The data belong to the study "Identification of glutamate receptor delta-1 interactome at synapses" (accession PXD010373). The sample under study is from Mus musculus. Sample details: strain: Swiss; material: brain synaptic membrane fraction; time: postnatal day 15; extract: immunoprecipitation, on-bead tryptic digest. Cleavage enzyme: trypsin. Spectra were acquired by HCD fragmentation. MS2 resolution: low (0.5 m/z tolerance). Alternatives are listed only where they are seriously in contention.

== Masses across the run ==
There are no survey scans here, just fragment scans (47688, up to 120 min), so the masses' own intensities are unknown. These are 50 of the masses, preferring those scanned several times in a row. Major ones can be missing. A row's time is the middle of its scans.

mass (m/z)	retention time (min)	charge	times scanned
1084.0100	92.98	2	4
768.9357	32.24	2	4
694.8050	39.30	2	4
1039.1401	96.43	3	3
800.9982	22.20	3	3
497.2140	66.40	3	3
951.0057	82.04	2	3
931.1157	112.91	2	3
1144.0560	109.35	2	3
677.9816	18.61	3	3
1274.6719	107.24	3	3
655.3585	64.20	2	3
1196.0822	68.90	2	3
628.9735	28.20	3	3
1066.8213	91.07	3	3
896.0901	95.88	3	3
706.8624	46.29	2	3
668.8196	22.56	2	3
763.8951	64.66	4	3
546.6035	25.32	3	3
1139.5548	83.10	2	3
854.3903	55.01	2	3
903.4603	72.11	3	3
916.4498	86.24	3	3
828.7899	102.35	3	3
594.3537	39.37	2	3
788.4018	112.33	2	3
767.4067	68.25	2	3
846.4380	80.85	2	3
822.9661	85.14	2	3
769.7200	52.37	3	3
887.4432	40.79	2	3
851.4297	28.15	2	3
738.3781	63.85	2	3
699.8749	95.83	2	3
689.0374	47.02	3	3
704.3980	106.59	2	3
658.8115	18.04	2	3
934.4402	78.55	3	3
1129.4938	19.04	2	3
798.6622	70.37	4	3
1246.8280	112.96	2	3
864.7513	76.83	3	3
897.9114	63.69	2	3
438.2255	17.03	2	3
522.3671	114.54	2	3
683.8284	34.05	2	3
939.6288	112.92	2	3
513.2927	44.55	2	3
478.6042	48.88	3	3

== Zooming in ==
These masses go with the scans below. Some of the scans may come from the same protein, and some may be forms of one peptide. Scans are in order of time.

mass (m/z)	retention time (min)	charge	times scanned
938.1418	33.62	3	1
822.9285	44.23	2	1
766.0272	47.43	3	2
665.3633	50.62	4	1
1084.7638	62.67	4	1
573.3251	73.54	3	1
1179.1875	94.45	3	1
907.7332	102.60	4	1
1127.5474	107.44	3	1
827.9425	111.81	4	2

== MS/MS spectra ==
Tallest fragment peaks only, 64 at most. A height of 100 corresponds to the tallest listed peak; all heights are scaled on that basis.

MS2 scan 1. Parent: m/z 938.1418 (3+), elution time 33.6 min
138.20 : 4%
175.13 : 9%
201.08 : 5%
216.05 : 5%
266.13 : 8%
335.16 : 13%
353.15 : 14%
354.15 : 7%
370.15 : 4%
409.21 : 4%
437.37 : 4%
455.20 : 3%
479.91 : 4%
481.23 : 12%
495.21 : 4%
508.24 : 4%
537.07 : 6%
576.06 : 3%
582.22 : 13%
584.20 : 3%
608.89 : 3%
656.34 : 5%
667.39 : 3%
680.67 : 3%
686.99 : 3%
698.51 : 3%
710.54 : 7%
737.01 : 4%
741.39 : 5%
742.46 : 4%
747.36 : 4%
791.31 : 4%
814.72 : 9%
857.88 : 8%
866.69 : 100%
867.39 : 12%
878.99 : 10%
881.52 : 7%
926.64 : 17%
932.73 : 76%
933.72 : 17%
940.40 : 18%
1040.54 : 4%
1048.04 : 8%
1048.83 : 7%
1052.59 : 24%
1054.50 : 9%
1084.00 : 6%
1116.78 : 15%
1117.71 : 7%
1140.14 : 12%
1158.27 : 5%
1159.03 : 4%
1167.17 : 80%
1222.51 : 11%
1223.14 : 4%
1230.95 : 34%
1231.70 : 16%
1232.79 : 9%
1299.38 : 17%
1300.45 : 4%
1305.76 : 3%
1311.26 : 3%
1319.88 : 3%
Proposed peptide: SQHQTKEEQSQITSQVTGQIGWRR
Match confidence: highly likely, 90%
Peak labels:
138.20 : 4% = ?
175.13 : 9% = y1
201.08 : 5% = ?
216.05 : 5% = b2
266.13 : 8% = ?
335.16 : 13% = b3-H2O
353.15 : 14% = b3
354.15 : 7% = ?
370.15 : 4% = ?
409.21 : 4% = ?
437.37 : 4% = ?
455.20 : 3% = ?
479.91 : 4% = ?
481.23 : 12% = b4
495.21 : 4% = ?
508.24 : 4% = ?
537.07 : 6% = ?
576.06 : 3% = ?
582.22 : 13% = b5
584.20 : 3% = ?
608.89 : 3% = ?
656.34 : 5% = b11²⁺
667.39 : 3% = ?
680.67 : 3% = ?
686.99 : 3% = ?
698.51 : 3% = ?
710.54 : 7% = b6
737.01 : 4% = ?
741.39 : 5% = ?
742.46 : 4% = ?
747.36 : 4% = ?
791.31 : 4% = ?
814.72 : 9% = ?
857.88 : 8% = ?
866.69 : 100% = y22³⁺
867.39 : 12% = ?
878.99 : 10% = ?
881.52 : 7% = ?
926.64 : 17% = ?
932.73 : 76% = ?
933.72 : 17% = ?
940.40 : 18% = a8
1040.54 : 4% = ?
1048.04 : 8% = ?
1048.83 : 7% = ?
1052.59 : 24% = ?
1054.50 : 9% = y9-H2O or b19-H2O²⁺
1084.00 : 6% = ?
1116.78 : 15% = ?
1117.71 : 7% = ?
1140.14 : 12% = ?
1158.27 : 5% = ?
1159.03 : 4% = ?
1167.17 : 80% = ?
1222.51 : 11% = ?
1223.14 : 4% = ?
1230.95 : 34% = y21²⁺
1231.70 : 16% = ?
1232.79 : 9% = ?
1299.38 : 17% = y22²⁺
1300.45 : 4% = ?
1305.76 : 3% = ?
1311.26 : 3% = ?
1319.88 : 3% = b23²⁺

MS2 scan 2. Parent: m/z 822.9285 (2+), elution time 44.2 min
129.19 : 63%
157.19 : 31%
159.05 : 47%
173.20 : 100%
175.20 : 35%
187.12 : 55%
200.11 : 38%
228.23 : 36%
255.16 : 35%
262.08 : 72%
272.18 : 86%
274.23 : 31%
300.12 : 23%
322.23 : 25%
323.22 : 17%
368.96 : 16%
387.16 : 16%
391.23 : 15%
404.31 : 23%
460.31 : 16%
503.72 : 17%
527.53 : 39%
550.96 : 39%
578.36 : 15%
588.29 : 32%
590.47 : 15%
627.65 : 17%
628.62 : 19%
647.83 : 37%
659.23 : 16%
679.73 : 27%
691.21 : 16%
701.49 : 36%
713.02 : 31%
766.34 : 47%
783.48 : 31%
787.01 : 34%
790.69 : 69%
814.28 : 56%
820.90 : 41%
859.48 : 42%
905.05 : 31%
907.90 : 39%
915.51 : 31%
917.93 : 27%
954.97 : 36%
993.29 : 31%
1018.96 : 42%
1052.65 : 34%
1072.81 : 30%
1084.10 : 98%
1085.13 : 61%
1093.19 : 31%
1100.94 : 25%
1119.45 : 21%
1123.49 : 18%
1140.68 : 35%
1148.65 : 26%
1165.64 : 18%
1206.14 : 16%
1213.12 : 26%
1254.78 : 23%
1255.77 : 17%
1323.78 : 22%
Proposed peptide: LNYSDHDVIKWVR
Match confidence: almost certain, 99%
Peak labels:
129.19 : 63% = ?
157.19 : 31% = y1-H2O
159.05 : 47% = immonium W
173.20 : 100% = ?
175.20 : 35% = y1
187.12 : 55% = ?
200.11 : 38% = a2
228.23 : 36% = b2
255.16 : 35% = ?
262.08 : 72% = ?
272.18 : 86% = ?
274.23 : 31% = y2
300.12 : 23% = ?
322.23 : 25% = ?
323.22 : 17% = ?
368.96 : 16% = ?
387.16 : 16% = ?
391.23 : 15% = b3
404.31 : 23% = ?
460.31 : 16% = y3 or b4-H2O
503.72 : 17% = ?
527.53 : 39% = ?
550.96 : 39% = ?
578.36 : 15% = ?
588.29 : 32% = y4
590.47 : 15% = ?
627.65 : 17% = ?
628.62 : 19% = ?
647.83 : 37% = ?
659.23 : 16% = ?
679.73 : 27% = ?
691.21 : 16% = ?
701.49 : 36% = y5
713.02 : 31% = ?
766.34 : 47% = ?
783.48 : 31% = ?
787.01 : 34% = ?
790.69 : 69% = ?
814.28 : 56% = parent-H2O²⁺
820.90 : 41% = ?
859.48 : 42% = ?
905.05 : 31% = ?
907.90 : 39% = ?
915.51 : 31% = y7
917.93 : 27% = ?
954.97 : 36% = ?
993.29 : 31% = ?
1018.96 : 42% = ?
1052.65 : 34% = y8
1072.81 : 30% = ?
1084.10 : 98% = ?
1085.13 : 61% = ?
1093.19 : 31% = ?
1100.94 : 25% = ?
1119.45 : 21% = ?
1123.49 : 18% = ?
1140.68 : 35% = ?
1148.65 : 26% = ?
1165.64 : 18% = ?
1206.14 : 16% = ?
1213.12 : 26% = ?
1254.78 : 23% = y10
1255.77 : 17% = y10 iso1
1323.78 : 22% = ?

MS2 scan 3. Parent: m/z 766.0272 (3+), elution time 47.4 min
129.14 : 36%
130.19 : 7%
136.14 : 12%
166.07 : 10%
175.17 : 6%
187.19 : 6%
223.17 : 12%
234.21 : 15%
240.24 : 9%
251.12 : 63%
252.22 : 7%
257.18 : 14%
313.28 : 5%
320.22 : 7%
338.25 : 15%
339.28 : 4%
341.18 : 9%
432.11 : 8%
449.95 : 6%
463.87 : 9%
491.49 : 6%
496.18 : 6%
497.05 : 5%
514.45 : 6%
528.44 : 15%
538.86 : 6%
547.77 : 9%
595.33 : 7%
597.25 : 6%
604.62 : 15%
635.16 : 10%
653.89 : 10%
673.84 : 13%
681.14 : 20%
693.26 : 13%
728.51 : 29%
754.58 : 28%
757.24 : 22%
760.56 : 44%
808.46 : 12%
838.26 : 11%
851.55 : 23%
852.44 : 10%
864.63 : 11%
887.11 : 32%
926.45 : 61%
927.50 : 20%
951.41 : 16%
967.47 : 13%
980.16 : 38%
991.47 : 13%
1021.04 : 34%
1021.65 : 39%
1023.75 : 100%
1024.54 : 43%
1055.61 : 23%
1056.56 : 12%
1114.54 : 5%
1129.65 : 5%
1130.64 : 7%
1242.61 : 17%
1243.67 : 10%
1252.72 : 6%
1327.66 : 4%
Proposed peptide: LHSWASGPDYQKPTMGSMFR
Match confidence: almost certain, 99%
Peak labels:
129.14 : 36% = ?
130.19 : 7% = ?
136.14 : 12% = immonium Y
166.07 : 10% = ?
175.17 : 6% = y1
187.19 : 6% = ?
223.17 : 12% = a2
234.21 : 15% = b2-NH3
240.24 : 9% = ?
251.12 : 63% = b2
252.22 : 7% = ?
257.18 : 14% = ?
313.28 : 5% = ?
320.22 : 7% = b3-H2O
338.25 : 15% = b3
339.28 : 4% = ?
341.18 : 9% = ?
432.11 : 8% = ?
449.95 : 6% = ?
463.87 : 9% = y8²⁺
491.49 : 6% = ?
496.18 : 6% = ?
497.05 : 5% = ?
514.45 : 6% = ?
528.44 : 15% = ?
538.86 : 6% = ?
547.77 : 9% = ?
595.33 : 7% = b5
597.25 : 6% = y5
604.62 : 15% = ?
635.16 : 10% = ?
653.89 : 10% = y17³⁺
673.84 : 13% = ?
681.14 : 20% = ?
693.26 : 13% = ?
728.51 : 29% = y6 or y19³⁺
754.58 : 28% = ?
757.24 : 22% = ?
760.56 : 44% = ?
808.46 : 12% = ?
838.26 : 11% = ?
851.55 : 23% = y15²⁺
852.44 : 10% = ?
864.63 : 11% = ?
887.11 : 32% = y16²⁺
926.45 : 61% = y8
927.50 : 20% = y8 iso1
951.41 : 16% = b9
967.47 : 13% = ?
980.16 : 38% = y17²⁺
991.47 : 13% = ?
1021.04 : 34% = ?
1021.65 : 39% = ?
1023.75 : 100% = y18²⁺
1024.54 : 43% = ?
1055.61 : 23% = ?
1056.56 : 12% = ?
1114.54 : 5% = b10
1129.65 : 5% = ?
1130.64 : 7% = ?
1242.61 : 17% = b11
1243.67 : 10% = b11 iso1
1252.72 : 6% = ?
1327.66 : 4% = y11-H2O

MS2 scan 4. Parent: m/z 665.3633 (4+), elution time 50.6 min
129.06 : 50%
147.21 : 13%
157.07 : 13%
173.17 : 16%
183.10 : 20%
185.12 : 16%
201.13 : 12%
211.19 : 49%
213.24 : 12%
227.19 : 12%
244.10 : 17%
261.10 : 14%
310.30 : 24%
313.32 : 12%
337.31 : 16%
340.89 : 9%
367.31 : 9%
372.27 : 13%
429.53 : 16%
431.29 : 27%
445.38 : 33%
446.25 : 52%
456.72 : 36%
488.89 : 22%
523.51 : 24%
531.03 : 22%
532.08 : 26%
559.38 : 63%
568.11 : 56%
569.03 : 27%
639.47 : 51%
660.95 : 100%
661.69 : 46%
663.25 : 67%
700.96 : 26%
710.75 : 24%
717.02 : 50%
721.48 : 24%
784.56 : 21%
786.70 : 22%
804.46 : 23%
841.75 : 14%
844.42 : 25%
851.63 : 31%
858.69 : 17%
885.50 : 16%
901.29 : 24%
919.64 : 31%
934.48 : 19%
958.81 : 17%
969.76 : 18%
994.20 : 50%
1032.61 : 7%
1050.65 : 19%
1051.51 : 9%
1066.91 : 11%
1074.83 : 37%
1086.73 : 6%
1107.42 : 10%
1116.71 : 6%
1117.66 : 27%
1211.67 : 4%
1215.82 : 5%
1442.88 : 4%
Proposed peptide: RPIAQWHSLKPEEEVDALLGKNK
Match confidence: almost certain, 99%
Peak labels:
129.06 : 50% = a1 or y1-H2O
147.21 : 13% = y1
157.07 : 13% = ?
173.17 : 16% = ?
183.10 : 20% = ?
185.12 : 16% = ?
201.13 : 12% = ?
211.19 : 49% = ?
213.24 : 12% = ?
227.19 : 12% = ?
244.10 : 17% = y2-NH3
261.10 : 14% = y2
310.30 : 24% = ?
313.32 : 12% = ?
337.31 : 16% = ?
340.89 : 9% = ?
367.31 : 9% = b3
372.27 : 13% = y3-NH3 or y7²⁺
429.53 : 16% = ?
431.29 : 27% = ?
445.38 : 33% = b7²⁺
446.25 : 52% = y4
456.72 : 36% = ?
488.89 : 22% = b8²⁺
523.51 : 24% = ?
531.03 : 22% = ?
532.08 : 26% = ?
559.38 : 63% = y5
568.11 : 56% = b14³⁺
569.03 : 27% = ?
639.47 : 51% = b16³⁺
660.95 : 100% = parent-H2O⁴⁺
661.69 : 46% = ?
663.25 : 67% = b17³⁺
700.96 : 26% = b18³⁺
710.75 : 24% = ?
717.02 : 50% = ?
721.48 : 24% = y13²⁺
784.56 : 21% = ?
786.70 : 22% = ?
804.46 : 23% = ?
841.75 : 14% = ?
844.42 : 25% = ?
851.63 : 31% = b14²⁺
858.69 : 17% = y8
885.50 : 16% = y16²⁺
901.29 : 24% = b15²⁺
919.64 : 31% = ?
934.48 : 19% = ?
958.81 : 17% = b16²⁺
969.76 : 18% = ?
994.20 : 50% = b17²⁺
1032.61 : 7% = ?
1050.65 : 19% = b18²⁺
1051.51 : 9% = ?
1066.91 : 11% = ?
1074.83 : 37% = ?
1086.73 : 6% = y10
1107.42 : 10% = b19²⁺
1116.71 : 6% = ?
1117.66 : 27% = ?
1211.67 : 4% = ?
1215.82 : 5% = y11
1442.88 : 4% = ?

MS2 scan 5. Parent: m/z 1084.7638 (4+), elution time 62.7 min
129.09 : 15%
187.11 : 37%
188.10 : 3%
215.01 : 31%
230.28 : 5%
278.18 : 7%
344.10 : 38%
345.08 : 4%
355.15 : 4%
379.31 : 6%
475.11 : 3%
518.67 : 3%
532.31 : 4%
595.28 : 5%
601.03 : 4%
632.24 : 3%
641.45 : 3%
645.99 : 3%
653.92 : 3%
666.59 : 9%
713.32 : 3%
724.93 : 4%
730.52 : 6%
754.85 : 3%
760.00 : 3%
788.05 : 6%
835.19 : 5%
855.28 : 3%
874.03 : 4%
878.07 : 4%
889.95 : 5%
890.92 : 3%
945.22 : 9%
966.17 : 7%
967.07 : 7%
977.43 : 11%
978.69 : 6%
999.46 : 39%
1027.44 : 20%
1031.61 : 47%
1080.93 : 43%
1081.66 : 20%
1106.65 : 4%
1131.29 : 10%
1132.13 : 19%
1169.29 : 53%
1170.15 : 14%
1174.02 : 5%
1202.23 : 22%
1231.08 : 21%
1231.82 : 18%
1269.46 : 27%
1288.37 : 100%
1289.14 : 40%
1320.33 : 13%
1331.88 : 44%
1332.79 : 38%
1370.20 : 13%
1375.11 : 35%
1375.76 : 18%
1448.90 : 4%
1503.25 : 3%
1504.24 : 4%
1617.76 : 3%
Proposed peptide: DVEMGNSVIEENEMKKPYQLIAQDNEPEKPVADSETKM
Match confidence: highly likely, 90%
Peak labels:
129.09 : 15% = ?
187.11 : 37% = a2
188.10 : 3% = ?
215.01 : 31% = b2
230.28 : 5% = ?
278.18 : 7% = y2
344.10 : 38% = b3
345.08 : 4% = ?
355.15 : 4% = ?
379.31 : 6% = y3
475.11 : 3% = b4
518.67 : 3% = ?
532.31 : 4% = b5
595.28 : 5% = y5
601.03 : 4% = ?
632.24 : 3% = ?
641.45 : 3% = ?
645.99 : 3% = ?
653.92 : 3% = ?
666.59 : 9% = y12²⁺
713.32 : 3% = ?
724.93 : 4% = ?
730.52 : 6% = ?
754.85 : 3% = ?
760.00 : 3% = ?
788.05 : 6% = y14²⁺
835.19 : 5% = y22³⁺
855.28 : 3% = ?
874.03 : 4% = ?
878.07 : 4% = ?
889.95 : 5% = ?
890.92 : 3% = ?
945.22 : 9% = b9 or y17²⁺
966.17 : 7% = b17²⁺
967.07 : 7% = ?
977.43 : 11% = y9
978.69 : 6% = ?
999.46 : 39% = ?
1027.44 : 20% = ?
1031.61 : 47% = ?
1080.93 : 43% = ?
1081.66 : 20% = ?
1106.65 : 4% = ?
1131.29 : 10% = y29³⁺
1132.13 : 19% = ?
1169.29 : 53% = y30³⁺
1170.15 : 14% = ?
1174.02 : 5% = ?
1202.23 : 22% = y31³⁺
1231.08 : 21% = y32³⁺
1231.82 : 18% = ?
1269.46 : 27% = ?
1288.37 : 100% = y34³⁺
1289.14 : 40% = ?
1320.33 : 13% = b35³⁺
1331.88 : 44% = y35³⁺ or y12
1332.79 : 38% = ?
1370.20 : 13% = ?
1375.11 : 35% = y36³⁺
1375.76 : 18% = ?
1448.90 : 4% = ?
1503.25 : 3% = b26²⁺
1504.24 : 4% = ?
1617.76 : 3% = ?

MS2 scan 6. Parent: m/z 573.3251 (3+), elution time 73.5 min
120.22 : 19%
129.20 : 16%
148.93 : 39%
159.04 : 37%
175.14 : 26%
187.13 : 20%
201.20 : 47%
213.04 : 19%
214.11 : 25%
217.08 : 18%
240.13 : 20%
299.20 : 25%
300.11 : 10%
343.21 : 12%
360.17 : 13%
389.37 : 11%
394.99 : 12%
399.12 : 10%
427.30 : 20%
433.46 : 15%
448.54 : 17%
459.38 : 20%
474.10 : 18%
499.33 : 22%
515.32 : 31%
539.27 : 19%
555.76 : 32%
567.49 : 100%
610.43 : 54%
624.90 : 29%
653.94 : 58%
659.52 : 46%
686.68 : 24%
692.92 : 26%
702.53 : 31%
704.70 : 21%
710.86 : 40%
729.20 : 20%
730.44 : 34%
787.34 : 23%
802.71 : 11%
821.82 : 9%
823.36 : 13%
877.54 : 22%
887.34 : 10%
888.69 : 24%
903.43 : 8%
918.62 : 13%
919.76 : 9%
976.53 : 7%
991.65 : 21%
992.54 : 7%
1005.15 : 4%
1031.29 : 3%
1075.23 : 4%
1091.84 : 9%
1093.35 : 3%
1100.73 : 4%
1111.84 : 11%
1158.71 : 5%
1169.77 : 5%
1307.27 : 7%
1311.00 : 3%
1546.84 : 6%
Proposed peptide: QGLLSEVNFASLVGKR
Match confidence: almost certain, 99%
Peak labels:
120.22 : 19% = immonium F
129.20 : 16% = ?
148.93 : 39% = ?
159.04 : 37% = ?
175.14 : 26% = y1
187.13 : 20% = ?
201.20 : 47% = ?
213.04 : 19% = ?
214.11 : 25% = ?
217.08 : 18% = ?
240.13 : 20% = ?
299.20 : 25% = b3
300.11 : 10% = ?
343.21 : 12% = y3-NH3
360.17 : 13% = y3
389.37 : 11% = ?
394.99 : 12% = ?
399.12 : 10% = ?
427.30 : 20% = ?
433.46 : 15% = ?
448.54 : 17% = ?
459.38 : 20% = y4
474.10 : 18% = y13³⁺
499.33 : 22% = b5
515.32 : 31% = ?
539.27 : 19% = ?
555.76 : 32% = ?
567.49 : 100% = parent-H2O³⁺
610.43 : 54% = y11²⁺
624.90 : 29% = ?
653.94 : 58% = y12²⁺
659.52 : 46% = y6
686.68 : 24% = ?
692.92 : 26% = ?
702.53 : 31% = ?
704.70 : 21% = ?
710.86 : 40% = y13²⁺
729.20 : 20% = ?
730.44 : 34% = y7
787.34 : 23% = ?
802.71 : 11% = ?
821.82 : 9% = ?
823.36 : 13% = ?
877.54 : 22% = y8
887.34 : 10% = ?
888.69 : 24% = ?
903.43 : 8% = ?
918.62 : 13% = ?
919.76 : 9% = ?
976.53 : 7% = ?
991.65 : 21% = y9
992.54 : 7% = y9 iso1
1005.15 : 4% = ?
1031.29 : 3% = ?
1075.23 : 4% = ?
1091.84 : 9% = ?
1093.35 : 3% = ?
1100.73 : 4% = ?
1111.84 : 11% = ?
1158.71 : 5% = ?
1169.77 : 5% = ?
1307.27 : 7% = ?
1311.00 : 3% = ?
1546.84 : 6% = ?

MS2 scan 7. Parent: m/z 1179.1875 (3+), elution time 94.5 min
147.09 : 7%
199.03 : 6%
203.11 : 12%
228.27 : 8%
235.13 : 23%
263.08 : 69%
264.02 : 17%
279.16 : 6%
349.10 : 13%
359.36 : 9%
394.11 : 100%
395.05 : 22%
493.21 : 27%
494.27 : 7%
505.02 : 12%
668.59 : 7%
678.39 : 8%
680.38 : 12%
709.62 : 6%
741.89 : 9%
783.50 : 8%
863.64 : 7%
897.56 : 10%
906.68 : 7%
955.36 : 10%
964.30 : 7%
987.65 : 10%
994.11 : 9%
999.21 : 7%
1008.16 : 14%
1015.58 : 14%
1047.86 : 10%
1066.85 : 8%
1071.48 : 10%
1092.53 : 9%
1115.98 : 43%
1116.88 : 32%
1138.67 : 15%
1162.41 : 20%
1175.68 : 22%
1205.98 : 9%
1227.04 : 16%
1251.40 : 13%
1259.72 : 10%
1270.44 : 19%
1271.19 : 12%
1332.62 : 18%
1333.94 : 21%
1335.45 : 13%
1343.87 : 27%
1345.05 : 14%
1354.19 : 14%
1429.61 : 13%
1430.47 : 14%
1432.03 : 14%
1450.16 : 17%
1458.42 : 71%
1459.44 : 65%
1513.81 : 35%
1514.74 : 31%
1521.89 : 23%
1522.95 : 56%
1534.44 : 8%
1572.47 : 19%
Proposed peptide: DFMVQGGDFSEGNGRGGESIYGGFFEDESFAVK
Match confidence: highly likely, 90%
Peak labels:
147.09 : 7% = y1
199.03 : 6% = ?
203.11 : 12% = ?
228.27 : 8% = y2-H2O
235.13 : 23% = a2
263.08 : 69% = b2
264.02 : 17% = ?
279.16 : 6% = ?
349.10 : 13% = ?
359.36 : 9% = ?
394.11 : 100% = b3
395.05 : 22% = b3 iso1
493.21 : 27% = b4
494.27 : 7% = b4 iso1
505.02 : 12% = ?
668.59 : 7% = ?
678.39 : 8% = b6
680.38 : 12% = y6
709.62 : 6% = ?
741.89 : 9% = ?
783.50 : 8% = ?
863.64 : 7% = ?
897.56 : 10% = ?
906.68 : 7% = ?
955.36 : 10% = b19-H2O²⁺
964.30 : 7% = b19²⁺
987.65 : 10% = ?
994.11 : 9% = ?
999.21 : 7% = ?
1008.16 : 14% = ?
1015.58 : 14% = ?
1047.86 : 10% = y19²⁺
1066.85 : 8% = ?
1071.48 : 10% = y9
1092.53 : 9% = ?
1115.98 : 43% = ?
1116.88 : 32% = ?
1138.67 : 15% = ?
1162.41 : 20% = y22²⁺
1175.68 : 22% = ?
1205.98 : 9% = ?
1227.04 : 16% = y23²⁺
1251.40 : 13% = ?
1259.72 : 10% = ?
1270.44 : 19% = b12
1271.19 : 12% = ?
1332.62 : 18% = y12
1333.94 : 21% = ?
1335.45 : 13% = ?
1343.87 : 27% = y25²⁺
1345.05 : 14% = ?
1354.19 : 14% = ?
1429.61 : 13% = y27²⁺
1430.47 : 14% = ?
1432.03 : 14% = ?
1450.16 : 17% = ?
1458.42 : 71% = y28²⁺
1459.44 : 65% = ?
1513.81 : 35% = ?
1514.74 : 31% = ?
1521.89 : 23% = ?
1522.95 : 56% = ?
1534.44 : 8% = ?
1572.47 : 19% = ?

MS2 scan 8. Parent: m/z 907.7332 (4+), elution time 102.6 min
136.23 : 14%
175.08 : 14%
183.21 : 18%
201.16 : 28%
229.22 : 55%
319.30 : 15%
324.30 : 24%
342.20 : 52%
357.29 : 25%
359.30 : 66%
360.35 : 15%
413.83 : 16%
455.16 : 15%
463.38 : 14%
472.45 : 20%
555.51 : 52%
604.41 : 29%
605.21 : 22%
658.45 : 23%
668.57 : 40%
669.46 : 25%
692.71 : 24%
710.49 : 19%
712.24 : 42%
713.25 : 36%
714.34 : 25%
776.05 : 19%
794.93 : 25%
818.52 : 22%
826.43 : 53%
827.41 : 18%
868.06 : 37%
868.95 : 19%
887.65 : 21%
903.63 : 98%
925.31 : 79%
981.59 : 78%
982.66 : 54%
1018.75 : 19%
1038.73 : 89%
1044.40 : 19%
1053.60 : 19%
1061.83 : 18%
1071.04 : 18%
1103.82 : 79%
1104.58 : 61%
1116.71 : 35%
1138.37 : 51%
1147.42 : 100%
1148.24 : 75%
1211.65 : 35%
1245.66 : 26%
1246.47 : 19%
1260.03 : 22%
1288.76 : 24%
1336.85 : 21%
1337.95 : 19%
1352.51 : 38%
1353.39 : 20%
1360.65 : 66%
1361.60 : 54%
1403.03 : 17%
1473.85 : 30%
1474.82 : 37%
Proposed peptide: YRRNELFLDVLESVNLLMSPQGQVLSAHVSGR
Match confidence: almost certain, 99%
Peak labels:
136.23 : 14% = ?
175.08 : 14% = y1
183.21 : 18% = ?
201.16 : 28% = ?
229.22 : 55% = ?
319.30 : 15% = y3
324.30 : 24% = ?
342.20 : 52% = ?
357.29 : 25% = y7²⁺
359.30 : 66% = ?
360.35 : 15% = ?
413.83 : 16% = y8²⁺
455.16 : 15% = ?
463.38 : 14% = y9²⁺
472.45 : 20% = ?
555.51 : 52% = ?
604.41 : 29% = b9²⁺
605.21 : 22% = ?
658.45 : 23% = ?
668.57 : 40% = y13²⁺
669.46 : 25% = ?
692.71 : 24% = b17³⁺
710.49 : 19% = b11²⁺
712.24 : 42% = ?
713.25 : 36% = ?
714.34 : 25% = ?
776.05 : 19% = ?
794.93 : 25% = ?
818.52 : 22% = b13²⁺
826.43 : 53% = y8
827.41 : 18% = y8 iso1
868.06 : 37% = b14²⁺
868.95 : 19% = ?
887.65 : 21% = ?
903.63 : 98% = ?
925.31 : 79% = y9
981.59 : 78% = b16²⁺
982.66 : 54% = ?
1018.75 : 19% = ?
1038.73 : 89% = ?
1044.40 : 19% = ?
1053.60 : 19% = y10
1061.83 : 18% = ?
1071.04 : 18% = b28³⁺
1103.82 : 79% = b18²⁺ or y30³⁺
1104.58 : 61% = ?
1116.71 : 35% = ?
1138.37 : 51% = ?
1147.42 : 100% = b19²⁺
1148.24 : 75% = ?
1211.65 : 35% = y23²⁺
1245.66 : 26% = ?
1246.47 : 19% = ?
1260.03 : 22% = ?
1288.76 : 24% = ?
1336.85 : 21% = ?
1337.95 : 19% = ?
1352.51 : 38% = b23²⁺
1353.39 : 20% = ?
1360.65 : 66% = ?
1361.60 : 54% = ?
1403.03 : 17% = ?
1473.85 : 30% = ?
1474.82 : 37% = ?

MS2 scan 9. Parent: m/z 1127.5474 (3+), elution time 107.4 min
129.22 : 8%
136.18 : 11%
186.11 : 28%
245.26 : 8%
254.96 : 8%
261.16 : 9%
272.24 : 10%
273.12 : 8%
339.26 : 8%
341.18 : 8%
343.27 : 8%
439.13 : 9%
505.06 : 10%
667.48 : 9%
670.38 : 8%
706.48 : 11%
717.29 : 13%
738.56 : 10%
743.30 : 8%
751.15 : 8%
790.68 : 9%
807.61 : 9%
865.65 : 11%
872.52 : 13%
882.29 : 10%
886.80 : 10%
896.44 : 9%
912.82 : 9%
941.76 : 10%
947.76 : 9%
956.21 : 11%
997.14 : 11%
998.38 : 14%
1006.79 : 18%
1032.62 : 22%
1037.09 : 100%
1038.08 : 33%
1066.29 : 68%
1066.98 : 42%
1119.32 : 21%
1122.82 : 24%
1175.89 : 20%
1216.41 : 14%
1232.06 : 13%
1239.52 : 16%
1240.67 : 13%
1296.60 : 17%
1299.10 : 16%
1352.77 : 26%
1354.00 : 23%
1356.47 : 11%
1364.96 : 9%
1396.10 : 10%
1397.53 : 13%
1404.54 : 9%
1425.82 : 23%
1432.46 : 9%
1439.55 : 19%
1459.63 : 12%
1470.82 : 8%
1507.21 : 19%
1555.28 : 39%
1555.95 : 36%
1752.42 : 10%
Proposed peptide: NASPYGSLNNIADGLSSLTEHFSDLTLTSEAR
Match confidence: about even, 60%
Close rivals: something unlisted, about even, 40%
Peak labels:
129.22 : 8% = ?
136.18 : 11% = immonium Y
186.11 : 28% = b2
245.26 : 8% = a3
254.96 : 8% = b3-H2O
261.16 : 9% = ?
272.24 : 10% = ?
273.12 : 8% = ?
339.26 : 8% = ?
341.18 : 8% = ?
343.27 : 8% = ?
439.13 : 9% = ?
505.06 : 10% = ?
667.48 : 9% = ?
670.38 : 8% = ?
706.48 : 11% = ?
717.29 : 13% = ?
738.56 : 10% = ?
743.30 : 8% = ?
751.15 : 8% = ?
790.68 : 9% = ?
807.61 : 9% = ?
865.65 : 11% = ?
872.52 : 13% = y8-H2O
882.29 : 10% = ?
886.80 : 10% = ?
896.44 : 9% = ?
912.82 : 9% = ?
941.76 : 10% = ?
947.76 : 9% = y17²⁺
956.21 : 11% = ?
997.14 : 11% = ?
998.38 : 14% = ?
1006.79 : 18% = ?
1032.62 : 22% = y19²⁺
1037.09 : 100% = y29³⁺
1038.08 : 33% = ?
1066.29 : 68% = y30³⁺
1066.98 : 42% = ?
1119.32 : 21% = ?
1122.82 : 24% = ?
1175.89 : 20% = ?
1216.41 : 14% = ?
1232.06 : 13% = ?
1239.52 : 16% = y11
1240.67 : 13% = y11 iso1
1296.60 : 17% = y24²⁺
1299.10 : 16% = ?
1352.77 : 26% = y25²⁺
1354.00 : 23% = ?
1356.47 : 11% = b14-H2O
1364.96 : 9% = ?
1396.10 : 10% = y26²⁺
1397.53 : 13% = ?
1404.54 : 9% = ?
1425.82 : 23% = ?
1432.46 : 9% = ?
1439.55 : 19% = ?
1459.63 : 12% = ?
1470.82 : 8% = ?
1507.21 : 19% = ?
1555.28 : 39% = ?
1555.95 : 36% = ?
1752.42 : 10% = ?

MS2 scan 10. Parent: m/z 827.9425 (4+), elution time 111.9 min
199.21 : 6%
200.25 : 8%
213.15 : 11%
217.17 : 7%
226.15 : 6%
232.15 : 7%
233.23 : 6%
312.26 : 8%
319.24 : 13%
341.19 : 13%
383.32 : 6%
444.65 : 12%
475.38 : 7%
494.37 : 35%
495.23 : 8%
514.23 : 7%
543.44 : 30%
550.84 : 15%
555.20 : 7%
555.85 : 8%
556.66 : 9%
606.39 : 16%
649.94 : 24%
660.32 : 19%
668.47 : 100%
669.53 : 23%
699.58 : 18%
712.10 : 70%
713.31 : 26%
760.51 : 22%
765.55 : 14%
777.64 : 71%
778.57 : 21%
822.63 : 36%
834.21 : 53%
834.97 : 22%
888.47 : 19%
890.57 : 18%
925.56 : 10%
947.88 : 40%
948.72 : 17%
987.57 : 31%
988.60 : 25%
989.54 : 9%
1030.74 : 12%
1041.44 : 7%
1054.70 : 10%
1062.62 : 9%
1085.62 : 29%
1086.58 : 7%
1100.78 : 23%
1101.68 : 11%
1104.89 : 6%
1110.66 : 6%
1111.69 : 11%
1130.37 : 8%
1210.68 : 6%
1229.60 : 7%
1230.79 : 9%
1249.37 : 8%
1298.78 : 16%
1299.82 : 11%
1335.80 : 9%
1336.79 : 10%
Against scan 8, the neutral mass is about 319.16 Da lighter. The peaks in common include scan 8's y3, y9 and y13²⁺. Shifted by that mass, divided by the ion's charge: that scan's b9²⁺ to 444.65 (b7²⁺ here), b11²⁺ to 550.84 (b9²⁺ here).
Proposed peptide: RNELFLDVLESVNLLMSPQGQVLSAHVSGR
Match confidence: almost certain, 99%
Peak labels:
199.21 : 6% = ?
200.25 : 8% = ?
213.15 : 11% = ?
217.17 : 7% = ?
226.15 : 6% = ?
232.15 : 7% = y2
233.23 : 6% = ?
312.26 : 8% = ?
319.24 : 13% = y3
341.19 : 13% = ?
383.32 : 6% = b3-NH3
444.65 : 12% = b7²⁺
475.38 : 7% = ?
494.37 : 35% = b8²⁺
495.23 : 8% = ?
514.23 : 7% = ?
543.44 : 30% = ?
550.84 : 15% = b9²⁺
555.20 : 7% = y5
555.85 : 8% = y11²⁺
556.66 : 9% = y16³⁺
606.39 : 16% = ?
649.94 : 24% = ?
660.32 : 19% = b5
668.47 : 100% = y13²⁺
669.53 : 23% = ?
699.58 : 18% = ?
712.10 : 70% = y14²⁺
713.31 : 26% = ?
760.51 : 22% = ?
765.55 : 14% = b13²⁺
777.64 : 71% = y15²⁺
778.57 : 21% = ?
822.63 : 36% = ?
834.21 : 53% = y16²⁺
834.97 : 22% = ?
888.47 : 19% = b7
890.57 : 18% = y17²⁺
925.56 : 10% = y9
947.88 : 40% = y18²⁺
948.72 : 17% = ?
987.57 : 31% = b8 or b17²⁺
988.60 : 25% = ?
989.54 : 9% = ?
1030.74 : 12% = ?
1041.44 : 7% = ?
1054.70 : 10% = ?
1062.62 : 9% = ?
1085.62 : 29% = ?
1086.58 : 7% = ?
1100.78 : 23% = ?
1101.68 : 11% = ?
1104.89 : 6% = y21²⁺
1110.66 : 6% = y11
1111.69 : 11% = ?
1130.37 : 8% = ?
1210.68 : 6% = ?
1229.60 : 7% = b10
1230.79 : 9% = ?
1249.37 : 8% = ?
1298.78 : 16% = b23²⁺ or b11-H2O
1299.82 : 11% = ?
1335.80 : 9% = y13
1336.79 : 10% = ?

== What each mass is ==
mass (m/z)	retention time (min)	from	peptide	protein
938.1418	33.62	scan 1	SQHQTKEEQSQITSQVTGQIGWRR	Ap2m1
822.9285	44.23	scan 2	LNYSDHDVIKWVR	Ap2m1
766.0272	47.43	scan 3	LHSWASGPDYQKPTMGSMFR	Prrc2b
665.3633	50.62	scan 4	RPIAQWHSLKPEEEVDALLGKNK	Syt2
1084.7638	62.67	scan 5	DVEMGNSVIEENEMKKPYQLIAQDNEPEKPVADSETKM	Slc1a3
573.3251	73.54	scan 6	QGLLSEVNFASLVGKR	Med24
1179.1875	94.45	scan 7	DFMVQGGDFSEGNGRGGESIYGGFFEDESFAVK	Ppig
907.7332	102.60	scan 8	YRRNELFLDVLESVNLLMSPQGQVLSAHVSGR	Ap2m1
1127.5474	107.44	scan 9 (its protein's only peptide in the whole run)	NASPYGSLNNIADGLSSLTEHFSDLTLTSEAR (uncertain)	Zcchc24, if the peptide is right (rests on one peptide)
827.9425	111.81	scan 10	RNELFLDVLESVNLLMSPQGQVLSAHVSGR	Ap2m1

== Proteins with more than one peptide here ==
- Scans 1, 2, 8 and 10: 4 peptides of AP-2 complex subunit mu (Ap2m1, P84091). These scans cover residues 140-163, 168-199 and 411-423 of its 435 residues.